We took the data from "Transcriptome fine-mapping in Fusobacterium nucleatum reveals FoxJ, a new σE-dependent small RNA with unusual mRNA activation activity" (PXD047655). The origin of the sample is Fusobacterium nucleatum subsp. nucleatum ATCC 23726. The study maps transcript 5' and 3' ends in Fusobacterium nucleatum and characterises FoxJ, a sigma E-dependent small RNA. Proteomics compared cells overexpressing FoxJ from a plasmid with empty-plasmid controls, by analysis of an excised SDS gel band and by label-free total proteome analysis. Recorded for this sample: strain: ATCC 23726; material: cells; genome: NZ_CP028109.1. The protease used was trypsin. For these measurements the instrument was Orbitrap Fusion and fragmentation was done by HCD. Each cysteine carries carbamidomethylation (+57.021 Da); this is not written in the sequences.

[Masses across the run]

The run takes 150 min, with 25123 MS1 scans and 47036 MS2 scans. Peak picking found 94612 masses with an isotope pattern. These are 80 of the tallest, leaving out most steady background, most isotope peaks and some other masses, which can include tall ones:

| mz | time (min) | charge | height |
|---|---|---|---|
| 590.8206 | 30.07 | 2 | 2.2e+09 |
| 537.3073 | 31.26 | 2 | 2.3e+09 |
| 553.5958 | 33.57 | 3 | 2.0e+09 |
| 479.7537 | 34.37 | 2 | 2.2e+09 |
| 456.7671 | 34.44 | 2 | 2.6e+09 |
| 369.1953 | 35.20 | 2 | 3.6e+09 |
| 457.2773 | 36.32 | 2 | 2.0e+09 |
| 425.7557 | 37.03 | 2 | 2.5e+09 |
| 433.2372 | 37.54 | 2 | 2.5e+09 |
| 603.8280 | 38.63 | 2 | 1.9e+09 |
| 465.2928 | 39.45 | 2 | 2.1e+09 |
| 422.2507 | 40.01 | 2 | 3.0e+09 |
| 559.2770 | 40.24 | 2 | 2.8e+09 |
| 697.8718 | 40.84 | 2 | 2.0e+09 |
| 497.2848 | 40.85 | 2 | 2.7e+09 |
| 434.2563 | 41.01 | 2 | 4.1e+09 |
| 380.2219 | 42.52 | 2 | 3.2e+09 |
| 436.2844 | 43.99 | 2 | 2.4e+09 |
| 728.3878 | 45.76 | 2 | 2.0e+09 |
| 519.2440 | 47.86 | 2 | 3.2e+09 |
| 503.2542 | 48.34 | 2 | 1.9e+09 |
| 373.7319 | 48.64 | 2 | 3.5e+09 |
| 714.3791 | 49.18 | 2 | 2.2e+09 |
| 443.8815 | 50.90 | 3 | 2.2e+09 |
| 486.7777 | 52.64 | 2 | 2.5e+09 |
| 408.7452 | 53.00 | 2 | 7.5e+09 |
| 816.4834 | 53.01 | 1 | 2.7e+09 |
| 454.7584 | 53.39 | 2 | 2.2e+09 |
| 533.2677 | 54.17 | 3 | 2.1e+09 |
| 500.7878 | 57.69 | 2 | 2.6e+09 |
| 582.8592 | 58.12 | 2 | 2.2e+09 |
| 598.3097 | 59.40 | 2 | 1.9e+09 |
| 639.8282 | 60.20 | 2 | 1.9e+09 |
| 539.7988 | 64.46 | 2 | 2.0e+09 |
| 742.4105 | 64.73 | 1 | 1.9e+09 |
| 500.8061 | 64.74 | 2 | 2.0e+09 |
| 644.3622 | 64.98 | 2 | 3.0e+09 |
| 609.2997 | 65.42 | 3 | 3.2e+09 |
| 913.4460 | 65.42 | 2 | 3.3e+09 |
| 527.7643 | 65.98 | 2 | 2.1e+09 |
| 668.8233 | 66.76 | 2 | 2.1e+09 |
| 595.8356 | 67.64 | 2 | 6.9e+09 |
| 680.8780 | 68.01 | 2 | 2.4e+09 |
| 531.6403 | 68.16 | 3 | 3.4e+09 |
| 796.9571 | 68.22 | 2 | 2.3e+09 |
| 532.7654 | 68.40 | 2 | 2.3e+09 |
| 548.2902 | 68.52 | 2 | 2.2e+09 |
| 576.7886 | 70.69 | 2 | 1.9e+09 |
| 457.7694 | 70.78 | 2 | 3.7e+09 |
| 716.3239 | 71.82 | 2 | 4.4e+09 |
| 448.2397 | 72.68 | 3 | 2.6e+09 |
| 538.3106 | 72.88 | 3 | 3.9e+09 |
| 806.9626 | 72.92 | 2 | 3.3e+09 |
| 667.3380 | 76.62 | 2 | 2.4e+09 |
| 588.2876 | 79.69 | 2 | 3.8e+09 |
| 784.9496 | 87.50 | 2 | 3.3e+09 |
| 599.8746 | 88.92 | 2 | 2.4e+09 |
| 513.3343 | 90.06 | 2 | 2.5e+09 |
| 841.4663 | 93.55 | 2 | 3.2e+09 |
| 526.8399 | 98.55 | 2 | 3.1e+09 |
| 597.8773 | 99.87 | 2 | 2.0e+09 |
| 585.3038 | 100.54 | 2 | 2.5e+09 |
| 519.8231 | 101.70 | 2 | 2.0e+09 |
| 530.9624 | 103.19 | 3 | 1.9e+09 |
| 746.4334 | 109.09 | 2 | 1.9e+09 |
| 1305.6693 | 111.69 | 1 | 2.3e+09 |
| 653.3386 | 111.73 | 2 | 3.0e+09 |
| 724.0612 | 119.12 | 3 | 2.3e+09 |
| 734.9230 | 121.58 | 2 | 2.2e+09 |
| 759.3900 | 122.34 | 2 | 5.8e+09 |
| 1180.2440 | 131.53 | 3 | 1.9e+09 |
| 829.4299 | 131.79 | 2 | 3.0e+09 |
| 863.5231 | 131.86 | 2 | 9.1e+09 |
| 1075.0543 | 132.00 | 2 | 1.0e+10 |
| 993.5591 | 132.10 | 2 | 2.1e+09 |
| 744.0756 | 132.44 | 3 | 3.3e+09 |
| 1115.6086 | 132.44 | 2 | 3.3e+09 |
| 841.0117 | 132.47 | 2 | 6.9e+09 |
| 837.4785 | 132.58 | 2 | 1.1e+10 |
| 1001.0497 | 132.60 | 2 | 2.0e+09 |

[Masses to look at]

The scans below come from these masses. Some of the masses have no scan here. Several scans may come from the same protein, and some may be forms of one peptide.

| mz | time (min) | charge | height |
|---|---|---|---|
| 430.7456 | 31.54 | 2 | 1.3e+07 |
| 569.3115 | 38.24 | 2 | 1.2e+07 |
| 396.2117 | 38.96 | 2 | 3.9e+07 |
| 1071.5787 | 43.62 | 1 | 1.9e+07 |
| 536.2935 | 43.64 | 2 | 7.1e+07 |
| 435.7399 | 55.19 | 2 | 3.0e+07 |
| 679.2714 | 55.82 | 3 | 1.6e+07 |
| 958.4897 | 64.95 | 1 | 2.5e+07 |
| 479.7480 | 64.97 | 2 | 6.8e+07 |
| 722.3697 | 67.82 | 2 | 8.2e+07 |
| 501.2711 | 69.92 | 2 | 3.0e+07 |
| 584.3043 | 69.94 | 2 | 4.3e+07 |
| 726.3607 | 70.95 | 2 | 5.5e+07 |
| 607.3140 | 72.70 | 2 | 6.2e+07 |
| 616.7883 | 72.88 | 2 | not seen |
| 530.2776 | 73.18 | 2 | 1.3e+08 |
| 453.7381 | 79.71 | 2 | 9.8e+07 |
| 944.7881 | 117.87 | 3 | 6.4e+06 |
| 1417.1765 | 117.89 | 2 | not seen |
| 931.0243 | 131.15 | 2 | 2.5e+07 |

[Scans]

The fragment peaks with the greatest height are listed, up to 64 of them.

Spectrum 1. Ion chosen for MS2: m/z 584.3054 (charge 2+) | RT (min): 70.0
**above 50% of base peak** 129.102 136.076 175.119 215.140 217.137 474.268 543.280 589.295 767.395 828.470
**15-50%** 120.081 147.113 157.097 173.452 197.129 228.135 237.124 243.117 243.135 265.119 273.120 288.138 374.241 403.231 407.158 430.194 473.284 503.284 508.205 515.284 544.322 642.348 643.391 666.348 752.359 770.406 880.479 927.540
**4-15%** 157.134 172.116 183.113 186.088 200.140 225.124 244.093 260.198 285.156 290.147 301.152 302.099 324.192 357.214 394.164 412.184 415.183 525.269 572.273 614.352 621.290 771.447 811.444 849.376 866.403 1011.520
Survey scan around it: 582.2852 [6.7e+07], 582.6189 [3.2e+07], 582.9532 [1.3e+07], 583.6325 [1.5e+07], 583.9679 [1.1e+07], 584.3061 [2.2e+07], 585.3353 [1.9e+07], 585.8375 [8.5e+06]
Identified fragments: 129.102 (a2), 136.076 (Y immonium), 147.113 (y1), 157.097 (b2), 260.198 (y2), 288.138 (b3), 357.214 (y3-NH3), 374.241 (y3), 394.164 (internal TYE), 407.158 (internal YEN), 503.284 (y4), 508.205 (internal TYEN), 666.348 (y5), 767.395 (y6), 880.479 (y7), 1011.520 (y8)
Candidate: GVMITYENIK
Assignment confidence: very high

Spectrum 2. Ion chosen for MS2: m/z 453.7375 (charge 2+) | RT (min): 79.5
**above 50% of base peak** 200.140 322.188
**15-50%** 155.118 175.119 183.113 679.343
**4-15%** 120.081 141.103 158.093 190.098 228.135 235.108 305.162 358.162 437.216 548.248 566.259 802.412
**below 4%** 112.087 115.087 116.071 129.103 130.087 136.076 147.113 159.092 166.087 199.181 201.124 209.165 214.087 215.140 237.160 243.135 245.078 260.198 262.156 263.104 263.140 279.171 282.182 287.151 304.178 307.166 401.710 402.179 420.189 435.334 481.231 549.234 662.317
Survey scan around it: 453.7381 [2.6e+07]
Identified fragments: 112.087 (R-NH3 immonium), 120.081 (F immonium), 158.093 (y1-NH3), 175.119 (y1), 200.140 (a2), 215.140 (internal LE-CO), 228.135 (b2), 235.108 (internal DF-CO), 243.135 (internal LE), 245.078 (internal ED), 263.104 (internal DF), 304.178 (y2-H2O), 305.162 (y2-NH3), 322.188 (y2), 358.162 (internal LED), 420.189 (y3-NH3), 437.216 (y3), 548.248 (y4-H2O), 549.234 (y4-NH3), 566.259 (y4), 662.317 (y5-NH3), 679.343 (y5)
Candidate: NILEDFR
Assignment confidence: very high

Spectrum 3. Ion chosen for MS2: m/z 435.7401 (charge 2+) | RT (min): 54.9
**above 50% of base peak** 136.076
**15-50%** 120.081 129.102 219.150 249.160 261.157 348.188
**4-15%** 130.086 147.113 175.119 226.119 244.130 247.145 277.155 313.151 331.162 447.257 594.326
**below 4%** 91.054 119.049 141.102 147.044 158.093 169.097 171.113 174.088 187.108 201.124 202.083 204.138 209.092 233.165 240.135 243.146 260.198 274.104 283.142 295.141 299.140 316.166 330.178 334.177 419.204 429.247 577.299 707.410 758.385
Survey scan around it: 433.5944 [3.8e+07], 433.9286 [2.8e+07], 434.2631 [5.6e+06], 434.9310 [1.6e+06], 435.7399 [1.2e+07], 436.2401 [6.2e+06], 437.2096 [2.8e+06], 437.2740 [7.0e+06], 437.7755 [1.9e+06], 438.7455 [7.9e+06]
Identified fragments: 120.081 (F immonium), 129.102 (y1-H2O), 130.086 (y1-NH3), 136.076 (Y immonium), 147.113 (y1), 169.097 (internal VS-H2O), 174.088 (internal SN-CO), 187.108 (internal VS), 202.083 (internal SN), 219.150 (internal FV-CO), 243.146 (y2-H2O), 244.130 (y2-NH3), 247.145 (internal FV), 249.160 (a2), 261.157 (y2), 277.155 (b2), 316.166 (internal FVS-H2O), 330.178 (y3-H2O), 331.162 (y3-NH3), 334.177 (internal FVS), 348.188 (y3), 429.247 (y4-H2O), 447.257 (y4), 577.299 (y5-NH3), 594.326 (y5), 707.410 (y6)
Candidate: YIFVSNK
Assignment confidence: low
Could also be: YLFVSNK - low

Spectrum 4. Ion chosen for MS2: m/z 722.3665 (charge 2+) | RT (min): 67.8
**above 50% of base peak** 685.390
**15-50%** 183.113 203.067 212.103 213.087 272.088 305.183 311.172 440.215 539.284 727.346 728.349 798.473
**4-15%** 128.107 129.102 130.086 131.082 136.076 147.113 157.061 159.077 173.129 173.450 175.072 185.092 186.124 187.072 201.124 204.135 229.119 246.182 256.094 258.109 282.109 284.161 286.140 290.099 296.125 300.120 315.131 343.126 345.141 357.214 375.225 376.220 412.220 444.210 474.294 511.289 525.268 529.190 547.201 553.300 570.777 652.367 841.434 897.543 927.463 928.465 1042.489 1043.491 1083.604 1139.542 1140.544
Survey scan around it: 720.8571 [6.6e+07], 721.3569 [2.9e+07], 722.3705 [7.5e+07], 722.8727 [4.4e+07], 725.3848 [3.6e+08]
Identified fragments: 129.102 (y1-H2O), 130.086 (y1-NH3), 147.113 (y1), 175.072 (a2), 203.067 (b2), 246.182 (y2), 258.109 (internal AGE), 272.088 (b3-H2O), 286.140 (internal GEV), 290.099 (b3), 311.172 (internal PNV), 343.126 (b4-H2O), 345.141 (internal SAGE), 357.214 (y3-H2O), 375.225 (y3), 440.215 (internal PNVE), 474.294 (y4), 529.190 (b6-H2O), 547.201 (b6), 685.390 (y6), 798.473 (y7), 897.543 (y8), 1083.604 (y10)
Candidate: SDSAGEVIPNVEVK
Assignment confidence: high
Apparently also in the isolation window: VTTPDSIGMYATGK, 2+, precursor 720.85. Ions: 201.124 (b2), 204.135 (y2), 305.183 (y3), 376.220 (y4), 539.284 (y5), 727.346 (y7), 927.463 (y9), 1042.489 (y10), 1139.542 (y11)

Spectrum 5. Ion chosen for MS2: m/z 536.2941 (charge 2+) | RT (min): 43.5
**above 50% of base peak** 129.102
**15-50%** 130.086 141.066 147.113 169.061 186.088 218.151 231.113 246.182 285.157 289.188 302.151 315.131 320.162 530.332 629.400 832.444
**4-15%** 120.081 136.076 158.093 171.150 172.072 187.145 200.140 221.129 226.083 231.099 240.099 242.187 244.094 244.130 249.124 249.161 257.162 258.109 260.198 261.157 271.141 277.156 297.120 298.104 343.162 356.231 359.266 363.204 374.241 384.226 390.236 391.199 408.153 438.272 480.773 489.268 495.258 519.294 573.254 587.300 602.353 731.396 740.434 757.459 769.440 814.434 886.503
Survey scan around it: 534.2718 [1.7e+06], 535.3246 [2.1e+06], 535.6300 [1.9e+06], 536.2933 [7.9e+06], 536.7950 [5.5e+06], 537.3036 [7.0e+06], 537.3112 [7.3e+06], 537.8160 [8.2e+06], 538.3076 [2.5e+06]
Identified fragments: 129.102 (y1-H2O), 130.086 (y1-NH3), 147.113 (y1), 158.093 (a2), 169.061 (b2-NH3), 186.088 (b2), 246.182 (y2), 271.141 (internal VGN), 285.157 (internal QVG), 297.120 (b3-H2O), 298.104 (b3-NH3), 315.131 (b3), 359.266 (y3), 384.226 (internal VGNI), 530.332 (y5), 629.400 (y6), 740.434 (y7-NH3), 757.459 (y7), 886.503 (y8)
Candidate: ANEQVGNIVK
Assignment confidence: very high

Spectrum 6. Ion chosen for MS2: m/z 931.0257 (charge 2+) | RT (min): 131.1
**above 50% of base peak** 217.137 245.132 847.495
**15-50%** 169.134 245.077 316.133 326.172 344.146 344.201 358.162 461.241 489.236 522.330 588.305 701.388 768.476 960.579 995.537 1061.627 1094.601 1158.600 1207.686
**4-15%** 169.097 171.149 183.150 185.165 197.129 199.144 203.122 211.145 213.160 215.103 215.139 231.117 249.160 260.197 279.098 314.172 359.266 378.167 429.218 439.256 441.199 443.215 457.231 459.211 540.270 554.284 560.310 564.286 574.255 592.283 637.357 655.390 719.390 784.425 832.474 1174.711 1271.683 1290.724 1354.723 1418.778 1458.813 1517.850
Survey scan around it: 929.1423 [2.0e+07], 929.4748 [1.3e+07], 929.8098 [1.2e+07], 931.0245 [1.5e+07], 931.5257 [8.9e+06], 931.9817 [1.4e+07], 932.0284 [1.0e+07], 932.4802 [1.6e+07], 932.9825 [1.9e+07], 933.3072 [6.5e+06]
Identified fragments: 171.149 (internal VV-CO), 183.150 (internal LP-CO), 185.165 (internal VI-CO), 197.129 (internal IT-H2O), 199.144 (internal VV), 203.122 (internal MV-CO), 211.145 (internal LP), 213.160 (internal VI), 215.103 (internal VD), 215.139 (internal IT), 217.137 (a2), 231.117 (internal MV), 245.077 (internal DE), 245.132 (b2), 260.197 (y2), 279.098 (internal DY), 314.172 (internal VVD), 326.172 (internal PID), 344.146 (internal VDE), 344.201 (b3), 358.162 (internal DEI), 359.266 (y3), 378.167 (internal DYV), 439.256 (internal LPID), 443.215 (internal VVDE), 457.231 (internal VDEI), 459.211 (internal DEIT), 489.236 (internal PIDY), 522.330 (y4), 588.305 (internal PIDYV), 637.357 (y5), 701.388 (internal PIDYVI), 847.495 (y7), 960.579 (y8), 1061.627 (y9), 1174.711 (y10), 1418.778 (y12), 1517.850 (y13)
Candidate: IMVVDEITLPIDYVIK
Assignment confidence: very high

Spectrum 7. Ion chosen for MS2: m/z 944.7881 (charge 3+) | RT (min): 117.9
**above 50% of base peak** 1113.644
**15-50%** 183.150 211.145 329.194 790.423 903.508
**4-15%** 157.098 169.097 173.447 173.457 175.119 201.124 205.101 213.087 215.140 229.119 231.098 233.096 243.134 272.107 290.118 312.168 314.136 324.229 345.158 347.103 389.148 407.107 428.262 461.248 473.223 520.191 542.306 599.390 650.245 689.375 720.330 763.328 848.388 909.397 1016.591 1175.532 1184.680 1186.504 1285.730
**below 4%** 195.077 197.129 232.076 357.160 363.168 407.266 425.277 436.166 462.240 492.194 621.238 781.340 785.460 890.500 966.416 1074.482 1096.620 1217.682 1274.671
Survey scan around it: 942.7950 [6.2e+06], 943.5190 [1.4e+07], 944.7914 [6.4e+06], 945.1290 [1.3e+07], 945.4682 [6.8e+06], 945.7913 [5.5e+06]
Identified fragments: 169.097 (internal AP), 175.119 (y1), 183.150 (internal PI-CO), 197.129 (internal VP), 205.101 (a2), 211.145 (internal PI), 213.087 (internal TE-H2O), 215.140 (internal IT), 231.098 (internal TE), 232.076 (internal CA), 233.096 (b2), 272.107 (b3-H2O), 290.118 (b3), 312.168 (y3-NH3), 324.229 (internal PII), 329.194 (y3), 345.158 (internal CAI), 363.168 (internal TFN), 425.277 (internal PIIT), 428.262 (y4), 436.166 (internal GFCA), 542.306 (y5), 650.245 (b6-H2O), 689.375 (y6), 763.328 (b7-H2O), 781.340 (b7), 790.423 (y7), 903.508 (y8), 909.397 (b8), 966.416 (b9), 1016.591 (y9), 1096.620 (y10-NH3), 1113.644 (y10), 1184.680 (y11), 1186.504 (b11), 1285.730 (y12)
Candidate: TMGFCAIQGYGMTETAPIITFNVPGR
Assignment confidence: very high

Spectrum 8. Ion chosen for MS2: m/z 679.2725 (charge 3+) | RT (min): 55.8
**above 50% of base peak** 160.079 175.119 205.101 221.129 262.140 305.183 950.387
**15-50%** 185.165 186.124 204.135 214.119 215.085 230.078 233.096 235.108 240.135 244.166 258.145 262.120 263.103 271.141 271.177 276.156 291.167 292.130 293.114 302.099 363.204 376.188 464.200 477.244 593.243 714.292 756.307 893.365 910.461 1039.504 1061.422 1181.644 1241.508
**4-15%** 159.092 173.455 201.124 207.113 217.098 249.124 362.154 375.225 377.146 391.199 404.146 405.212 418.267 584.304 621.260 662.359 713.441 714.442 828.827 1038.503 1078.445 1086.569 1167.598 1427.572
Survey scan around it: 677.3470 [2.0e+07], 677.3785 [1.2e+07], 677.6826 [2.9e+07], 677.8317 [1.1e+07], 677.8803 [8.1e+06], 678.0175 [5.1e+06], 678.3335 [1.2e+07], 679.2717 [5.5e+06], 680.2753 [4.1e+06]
Identified fragments: 205.101 (a2), 215.085 (b2-H2O), 233.096 (b2), 262.140 (y2), 302.099 (internal DGE), 362.154 (b3-H2O), 377.146 (internal FND), 464.200 (y4), 593.243 (y5), 621.260 (y10(2+)), 714.292 (y12(2+)), 756.307 (y6), 828.827 (y14(2+)), 893.365 (y7), 950.387 (y8), 1061.422 (y9-NH3), 1078.445 (y9), 1241.508 (y10), 1427.572 (y12)
Candidate: MTFNDGEYQGHYESDDK
Assignment confidence: very high

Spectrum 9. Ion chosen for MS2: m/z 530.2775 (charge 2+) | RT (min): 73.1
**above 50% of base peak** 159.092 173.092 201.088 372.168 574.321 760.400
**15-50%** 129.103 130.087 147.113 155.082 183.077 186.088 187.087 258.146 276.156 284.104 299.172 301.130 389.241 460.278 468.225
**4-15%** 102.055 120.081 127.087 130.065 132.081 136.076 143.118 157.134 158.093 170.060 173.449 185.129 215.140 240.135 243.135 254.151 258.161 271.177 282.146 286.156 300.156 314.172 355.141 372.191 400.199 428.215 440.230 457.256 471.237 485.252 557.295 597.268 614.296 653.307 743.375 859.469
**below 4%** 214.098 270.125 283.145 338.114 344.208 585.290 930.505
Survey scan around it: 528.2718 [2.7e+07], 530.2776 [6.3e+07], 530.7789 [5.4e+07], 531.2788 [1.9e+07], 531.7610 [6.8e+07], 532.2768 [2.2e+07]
Identified fragments: 102.055 (a1), 129.103 (y1-H2O), 130.087 (y1-NH3), 147.113 (y1), 157.134 (internal AL-CO), 158.093 (internal NA-CO), 159.092 (W immonium), 173.092 (a2), 183.077 (b2-H2O), 185.129 (internal AL), 186.088 (internal NA), 201.088 (b2), 215.140 (internal LE-CO), 243.135 (internal LE), 258.146 (y2-H2O), 258.161 (internal VW-CO), 276.156 (y2), 282.146 (b3-H2O), 286.156 (internal VW), 299.172 (internal NAL), 300.156 (b3), 301.130 (internal WN), 314.172 (internal ALE), 372.168 (internal WNA), 372.191 (y6-NH3(2+)), 389.241 (y3), 400.199 (internal VWN), 428.215 (internal NALE), 460.278 (y4), 468.225 (b4-H2O), 471.237 (internal AVWN), 485.252 (internal WNAL), 557.295 (y5-NH3), 574.321 (y5), 653.307 (b6-H2O), 743.375 (y6-NH3), 760.400 (y6), 859.469 (y7), 930.505 (y8)
Candidate: EAVWNALEK
Assignment confidence: very high

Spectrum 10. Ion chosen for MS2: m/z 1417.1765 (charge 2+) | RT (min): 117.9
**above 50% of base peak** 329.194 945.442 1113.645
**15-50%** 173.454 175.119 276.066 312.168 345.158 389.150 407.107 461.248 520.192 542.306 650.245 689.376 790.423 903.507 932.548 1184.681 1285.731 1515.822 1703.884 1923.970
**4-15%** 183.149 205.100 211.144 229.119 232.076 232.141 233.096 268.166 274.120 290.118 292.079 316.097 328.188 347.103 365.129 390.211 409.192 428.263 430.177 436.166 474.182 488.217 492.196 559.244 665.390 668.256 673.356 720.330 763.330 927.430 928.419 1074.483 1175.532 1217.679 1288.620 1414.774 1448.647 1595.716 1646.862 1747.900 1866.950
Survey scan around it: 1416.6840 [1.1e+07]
Identified fragments: 175.119 (y1), 183.149 (internal PI-CO), 205.100 (a2), 211.144 (internal PI), 232.076 (internal CA), 232.141 (y2), 233.096 (b2), 290.118 (b3), 312.168 (y3-NH3), 329.194 (y3), 345.158 (internal CAI), 365.129 (internal GFC), 428.263 (y4), 436.166 (internal GFCA), 542.306 (y5), 650.245 (b6-H2O), 668.256 (b6), 689.376 (y6), 763.330 (b7-H2O), 790.423 (y7), 903.507 (y8), 1113.645 (y10), 1184.681 (y11), 1285.731 (y12), 1414.774 (y13), 1515.822 (y14), 1646.862 (y15), 1703.884 (y16), 1866.950 (y17), 1923.970 (y18)
Candidate: TMGFCAIQGYGMTETAPIITFNVPGR at M+1
Assignment confidence: moderate
Could also be: TMGFCAIQ[Deamidated]GYGMTETAPIITFNVPGR - very low

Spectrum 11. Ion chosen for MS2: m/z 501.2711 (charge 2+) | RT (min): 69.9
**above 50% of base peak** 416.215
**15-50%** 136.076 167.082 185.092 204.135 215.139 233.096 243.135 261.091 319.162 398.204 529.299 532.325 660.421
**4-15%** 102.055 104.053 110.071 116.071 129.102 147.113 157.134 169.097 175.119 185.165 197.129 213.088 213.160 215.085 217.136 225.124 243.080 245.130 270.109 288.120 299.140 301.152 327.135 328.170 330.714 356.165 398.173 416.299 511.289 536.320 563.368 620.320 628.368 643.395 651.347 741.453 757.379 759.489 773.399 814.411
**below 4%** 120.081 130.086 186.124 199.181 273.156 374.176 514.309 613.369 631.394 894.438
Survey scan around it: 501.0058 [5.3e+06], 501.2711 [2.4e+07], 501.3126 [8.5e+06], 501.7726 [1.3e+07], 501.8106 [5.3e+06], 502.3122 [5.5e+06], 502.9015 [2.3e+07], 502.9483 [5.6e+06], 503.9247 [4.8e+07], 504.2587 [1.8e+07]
Identified fragments: 102.055 (a1), 104.053 (M immonium), 129.102 (y1-H2O), 130.086 (y1-NH3), 147.113 (y1), 186.124 (y2-H2O), 204.135 (y2), 233.096 (a2), 243.080 (b2-H2O), 261.091 (b2), 270.109 (internal PN[Deamidated]G), 301.152 (y3-H2O), 319.162 (y3), 356.165 (b3-H2O), 374.176 (b3), 398.204 (y4-H2O), 416.215 (y4), 529.299 (y5), 628.368 (y6), 741.453 (y7)
Candidate: EMIVLPN[Deamidated]GK
Assignment confidence: very high

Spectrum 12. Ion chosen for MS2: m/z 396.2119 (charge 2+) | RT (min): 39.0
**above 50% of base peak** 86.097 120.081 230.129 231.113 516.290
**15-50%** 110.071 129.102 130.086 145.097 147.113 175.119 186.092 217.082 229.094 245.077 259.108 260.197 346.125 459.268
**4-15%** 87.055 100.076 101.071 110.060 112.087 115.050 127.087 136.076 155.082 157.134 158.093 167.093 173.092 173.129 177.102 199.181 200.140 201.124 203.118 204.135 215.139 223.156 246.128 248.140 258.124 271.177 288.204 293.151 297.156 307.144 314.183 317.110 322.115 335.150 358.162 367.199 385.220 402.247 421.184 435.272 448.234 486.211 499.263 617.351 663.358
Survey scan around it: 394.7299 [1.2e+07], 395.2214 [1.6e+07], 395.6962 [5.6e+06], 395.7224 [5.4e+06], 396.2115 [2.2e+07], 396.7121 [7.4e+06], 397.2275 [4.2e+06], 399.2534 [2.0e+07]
Identified fragments: 86.097 (L/I immonium), 87.055 (N immonium), 101.071 (a1), 112.087 (R-NH3 immonium), 120.081 (F immonium), 158.093 (y1-NH3), 175.119 (y1), 229.094 (internal GGN), 248.140 (a2), 258.124 (b2-H2O), 259.108 (b2-NH3), 271.177 (y2-NH3), 288.204 (y2), 385.220 (y3-NH3), 402.247 (y3), 459.268 (y4), 486.211 (b5-H2O), 499.263 (y5-NH3), 516.290 (y5), 663.358 (y6)
Candidate: QFGGNIR
Assignment confidence: very high

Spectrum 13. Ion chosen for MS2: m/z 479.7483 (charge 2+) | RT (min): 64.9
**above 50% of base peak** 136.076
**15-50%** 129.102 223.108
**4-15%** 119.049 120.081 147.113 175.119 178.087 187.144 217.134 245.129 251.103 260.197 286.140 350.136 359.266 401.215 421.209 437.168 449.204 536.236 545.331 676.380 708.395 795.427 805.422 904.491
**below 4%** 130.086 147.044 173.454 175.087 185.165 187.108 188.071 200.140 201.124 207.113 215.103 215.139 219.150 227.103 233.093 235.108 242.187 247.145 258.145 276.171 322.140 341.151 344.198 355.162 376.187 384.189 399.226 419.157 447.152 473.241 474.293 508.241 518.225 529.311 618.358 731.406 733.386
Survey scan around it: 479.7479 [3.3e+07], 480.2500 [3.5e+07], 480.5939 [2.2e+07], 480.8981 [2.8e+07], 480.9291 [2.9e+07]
Identified fragments: 129.102 (y1-H2O), 130.086 (y1-NH3), 136.076 (Y immonium), 147.113 (y1), 187.108 (internal DV-CO), 207.113 (internal YA-CO), 215.103 (internal DV), 223.108 (a2), 233.093 (b2-H2O), 235.108 (internal YA), 242.187 (y2-H2O), 251.103 (b2), 260.197 (y2), 286.140 (internal ADV), 322.140 (internal SYA), 350.136 (internal YAD), 359.266 (y3), 399.226 (internal ADVI), 437.168 (internal SYAD), 449.204 (internal YADV), 474.293 (y4), 545.331 (y5), 708.395 (y6), 795.427 (y7)
Candidate: YSYADVIK
Assignment confidence: very high
Apparently also in the isolation window: KYPFVEFKPER, 3+, precursor 480.59. Ions: 175.119 (y1), 401.215 (y3), 529.311 (y4), 676.380 (y5), 805.422 (y6), 904.491 (y7)

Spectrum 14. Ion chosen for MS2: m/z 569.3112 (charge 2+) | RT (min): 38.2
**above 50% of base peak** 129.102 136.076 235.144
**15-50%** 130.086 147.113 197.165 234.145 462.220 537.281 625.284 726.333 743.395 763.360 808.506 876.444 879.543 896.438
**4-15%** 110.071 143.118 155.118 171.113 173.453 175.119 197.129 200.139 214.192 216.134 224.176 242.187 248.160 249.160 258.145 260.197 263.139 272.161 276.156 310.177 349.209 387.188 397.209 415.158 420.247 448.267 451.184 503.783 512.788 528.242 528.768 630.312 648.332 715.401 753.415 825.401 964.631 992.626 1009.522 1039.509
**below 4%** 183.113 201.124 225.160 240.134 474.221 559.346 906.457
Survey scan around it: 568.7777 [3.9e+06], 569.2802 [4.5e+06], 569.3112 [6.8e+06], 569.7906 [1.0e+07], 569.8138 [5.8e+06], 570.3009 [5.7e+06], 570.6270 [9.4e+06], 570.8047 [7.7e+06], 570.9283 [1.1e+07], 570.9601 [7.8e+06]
Identified fragments: 129.102 (y1-H2O), 130.086 (y1-NH3), 136.076 (Y immonium), 147.113 (y1), 214.192 (a2), 224.176 (b2-H2O), 225.160 (b2-NH3), 242.187 (b2), 258.145 (y2-H2O), 272.161 (internal AVT), 276.156 (y2), 387.188 (y3-H2O), 451.184 (internal TYGE), 462.220 (y4), 625.284 (y5), 726.333 (y6), 825.401 (y7), 896.438 (y8), 1009.522 (y9)
Candidate: KIAVTYGEEK
Assignment confidence: very high
Apparently also in the isolation window: VYLDNNATTK, 2+, precursor 569.79. Ions: 248.160 (y2), 263.139 (b2), 349.209 (y3), 420.247 (y4), 648.332 (y6), 763.360 (y7), 876.444 (y8), 1039.509 (y9)

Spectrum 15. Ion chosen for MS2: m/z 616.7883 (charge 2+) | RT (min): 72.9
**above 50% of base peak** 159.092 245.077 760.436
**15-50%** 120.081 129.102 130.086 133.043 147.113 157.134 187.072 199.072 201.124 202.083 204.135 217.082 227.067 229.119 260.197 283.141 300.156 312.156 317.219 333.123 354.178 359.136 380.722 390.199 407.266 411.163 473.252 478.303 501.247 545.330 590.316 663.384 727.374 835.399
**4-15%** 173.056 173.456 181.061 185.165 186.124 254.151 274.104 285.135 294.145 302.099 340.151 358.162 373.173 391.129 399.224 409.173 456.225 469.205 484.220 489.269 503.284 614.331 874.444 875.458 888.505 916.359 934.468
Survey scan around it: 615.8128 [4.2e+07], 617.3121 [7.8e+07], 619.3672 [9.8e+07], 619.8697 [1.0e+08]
Identified fragments: 120.081 (F immonium), 129.102 (y1-H2O), 130.086 (y1-NH3), 147.113 (y1), 159.092 (W immonium), 173.056 (b2), 186.124 (y2-H2O), 204.135 (y2), 274.104 (internal TGD), 317.219 (y3), 359.136 (b3), 411.163 (internal HTGD), 489.269 (y5), 590.316 (y6), 727.374 (y7), 874.444 (y8), 916.359 (b8)
Candidate: DGWFHTGDLGK
Assignment confidence: very high
Apparently also in the isolation window: EDIDPGQAFIK, 2+, precursor 616.81. Ions: 245.077 (b2), 260.197 (y2), 358.162 (b3), 407.266 (y3), 478.303 (y4), 663.384 (y6), 760.436 (y7), 875.458 (y8)

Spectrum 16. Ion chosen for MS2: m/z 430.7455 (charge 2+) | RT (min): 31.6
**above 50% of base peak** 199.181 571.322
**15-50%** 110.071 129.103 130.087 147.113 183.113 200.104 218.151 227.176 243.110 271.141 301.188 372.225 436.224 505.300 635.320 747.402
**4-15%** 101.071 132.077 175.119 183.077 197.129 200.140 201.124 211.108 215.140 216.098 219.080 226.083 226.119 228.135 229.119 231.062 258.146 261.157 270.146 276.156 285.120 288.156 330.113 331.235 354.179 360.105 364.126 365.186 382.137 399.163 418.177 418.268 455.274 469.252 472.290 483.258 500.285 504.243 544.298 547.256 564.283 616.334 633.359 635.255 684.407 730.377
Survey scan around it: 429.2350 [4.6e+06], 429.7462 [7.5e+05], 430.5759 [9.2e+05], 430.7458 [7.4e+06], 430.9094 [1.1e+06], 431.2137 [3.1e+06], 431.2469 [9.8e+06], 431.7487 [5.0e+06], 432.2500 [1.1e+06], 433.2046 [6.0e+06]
Identified fragments: 101.071 (Q immonium), 129.103 (y1-H2O), 130.087 (y1-NH3), 147.113 (y1), 200.140 (a2), 201.124 (y2-NH3), 211.108 (b2-NH3), 218.151 (y2), 228.135 (b2), 270.146 (internal SSL-H2O), 288.156 (internal SSL), 331.235 (y3), 418.268 (y4), 505.300 (y5), 616.334 (y6-NH3), 633.359 (y6), 730.377 (y7-NH3), 747.402 (y7)
Candidate: INQSSLAK
Assignment confidence: very high
Apparently also in the isolation window: LIAQAM[Oxidation]AK, 2+, precursor 431.25. Ions: 227.176 (b2), 365.186 (y3), 436.224 (y4), 564.283 (y5), 635.320 (y6)

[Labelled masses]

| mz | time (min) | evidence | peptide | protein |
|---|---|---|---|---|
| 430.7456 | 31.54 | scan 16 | INQSSLAK | AMP-binding enzyme (D5RDK8) |
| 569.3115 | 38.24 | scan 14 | KIAVTYGEEK | AMP-binding enzyme (D5RDK8) |
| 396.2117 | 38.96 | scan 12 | QFGGNIR | AMP-binding enzyme (D5RDK8) |
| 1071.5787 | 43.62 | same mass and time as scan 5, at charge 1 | ANEQVGNIVK | AMP-binding enzyme (D5RDK8) |
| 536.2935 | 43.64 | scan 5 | ANEQVGNIVK | AMP-binding enzyme (D5RDK8) |
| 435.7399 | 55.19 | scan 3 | YIFVSNK (I or L uncertain) | AMP-binding enzyme (D5RDK8) |
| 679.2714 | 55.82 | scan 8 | MTFNDGEYQGHYESDDK | FMN-binding domain protein (D5RCB1) |
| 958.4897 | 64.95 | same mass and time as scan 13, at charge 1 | YSYADVIK | AMP-binding enzyme (D5RDK8) |
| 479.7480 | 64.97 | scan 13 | YSYADVIK | AMP-binding enzyme (D5RDK8) |
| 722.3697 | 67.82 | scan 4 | SDSAGEVIPNVEVK | AMP-binding enzyme (D5RDK8) |
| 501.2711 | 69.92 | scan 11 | EMIVLPN[Deamidated]GK | AMP-binding enzyme (D5RDK8) |
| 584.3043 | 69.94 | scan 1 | GVMITYENIK | AMP-binding enzyme (D5RDK8) |
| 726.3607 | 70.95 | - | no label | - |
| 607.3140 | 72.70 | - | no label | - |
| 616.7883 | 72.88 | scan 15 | DGWFHTGDLGK | AMP-binding enzyme (D5RDK8) |
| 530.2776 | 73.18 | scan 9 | EAVWNALEK | FMN-binding domain protein (D5RCB1) |
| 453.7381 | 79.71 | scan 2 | NILEDFR | AMP-binding enzyme (D5RDK8) |
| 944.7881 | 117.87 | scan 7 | TMGFCAIQGYGMTETAPIITFNVPGR | AMP-binding enzyme (D5RDK8) |
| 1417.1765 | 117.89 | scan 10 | TMGFCAIQGYGMTETAPIITFNVPGR at M+1 (uncertain) | AMP-binding enzyme (D5RDK8) |
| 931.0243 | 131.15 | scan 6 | IMVVDEITLPIDYVIK | AMP-binding enzyme (D5RDK8) |

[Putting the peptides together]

- Scans 1, 2, 3, 4, 5, 6, 7, 10, 11, 12, 13, 14, 15 and 16: 13 peptides of AMP-binding enzyme (HMPREF0397_1293, D5RDK8). These scans cover residues 11-28, 92-98, 106-131, 158-167, 252-259, 284-290, 302-334, 337-350, 382-392 and 406-414 of its 436 residues.
- Scans 8 and 9: 2 peptides of FMN-binding domain protein (HMPREF0397_0846, D5RCB1). These scans cover residues 27-43 and 129-137 of its 140 residues.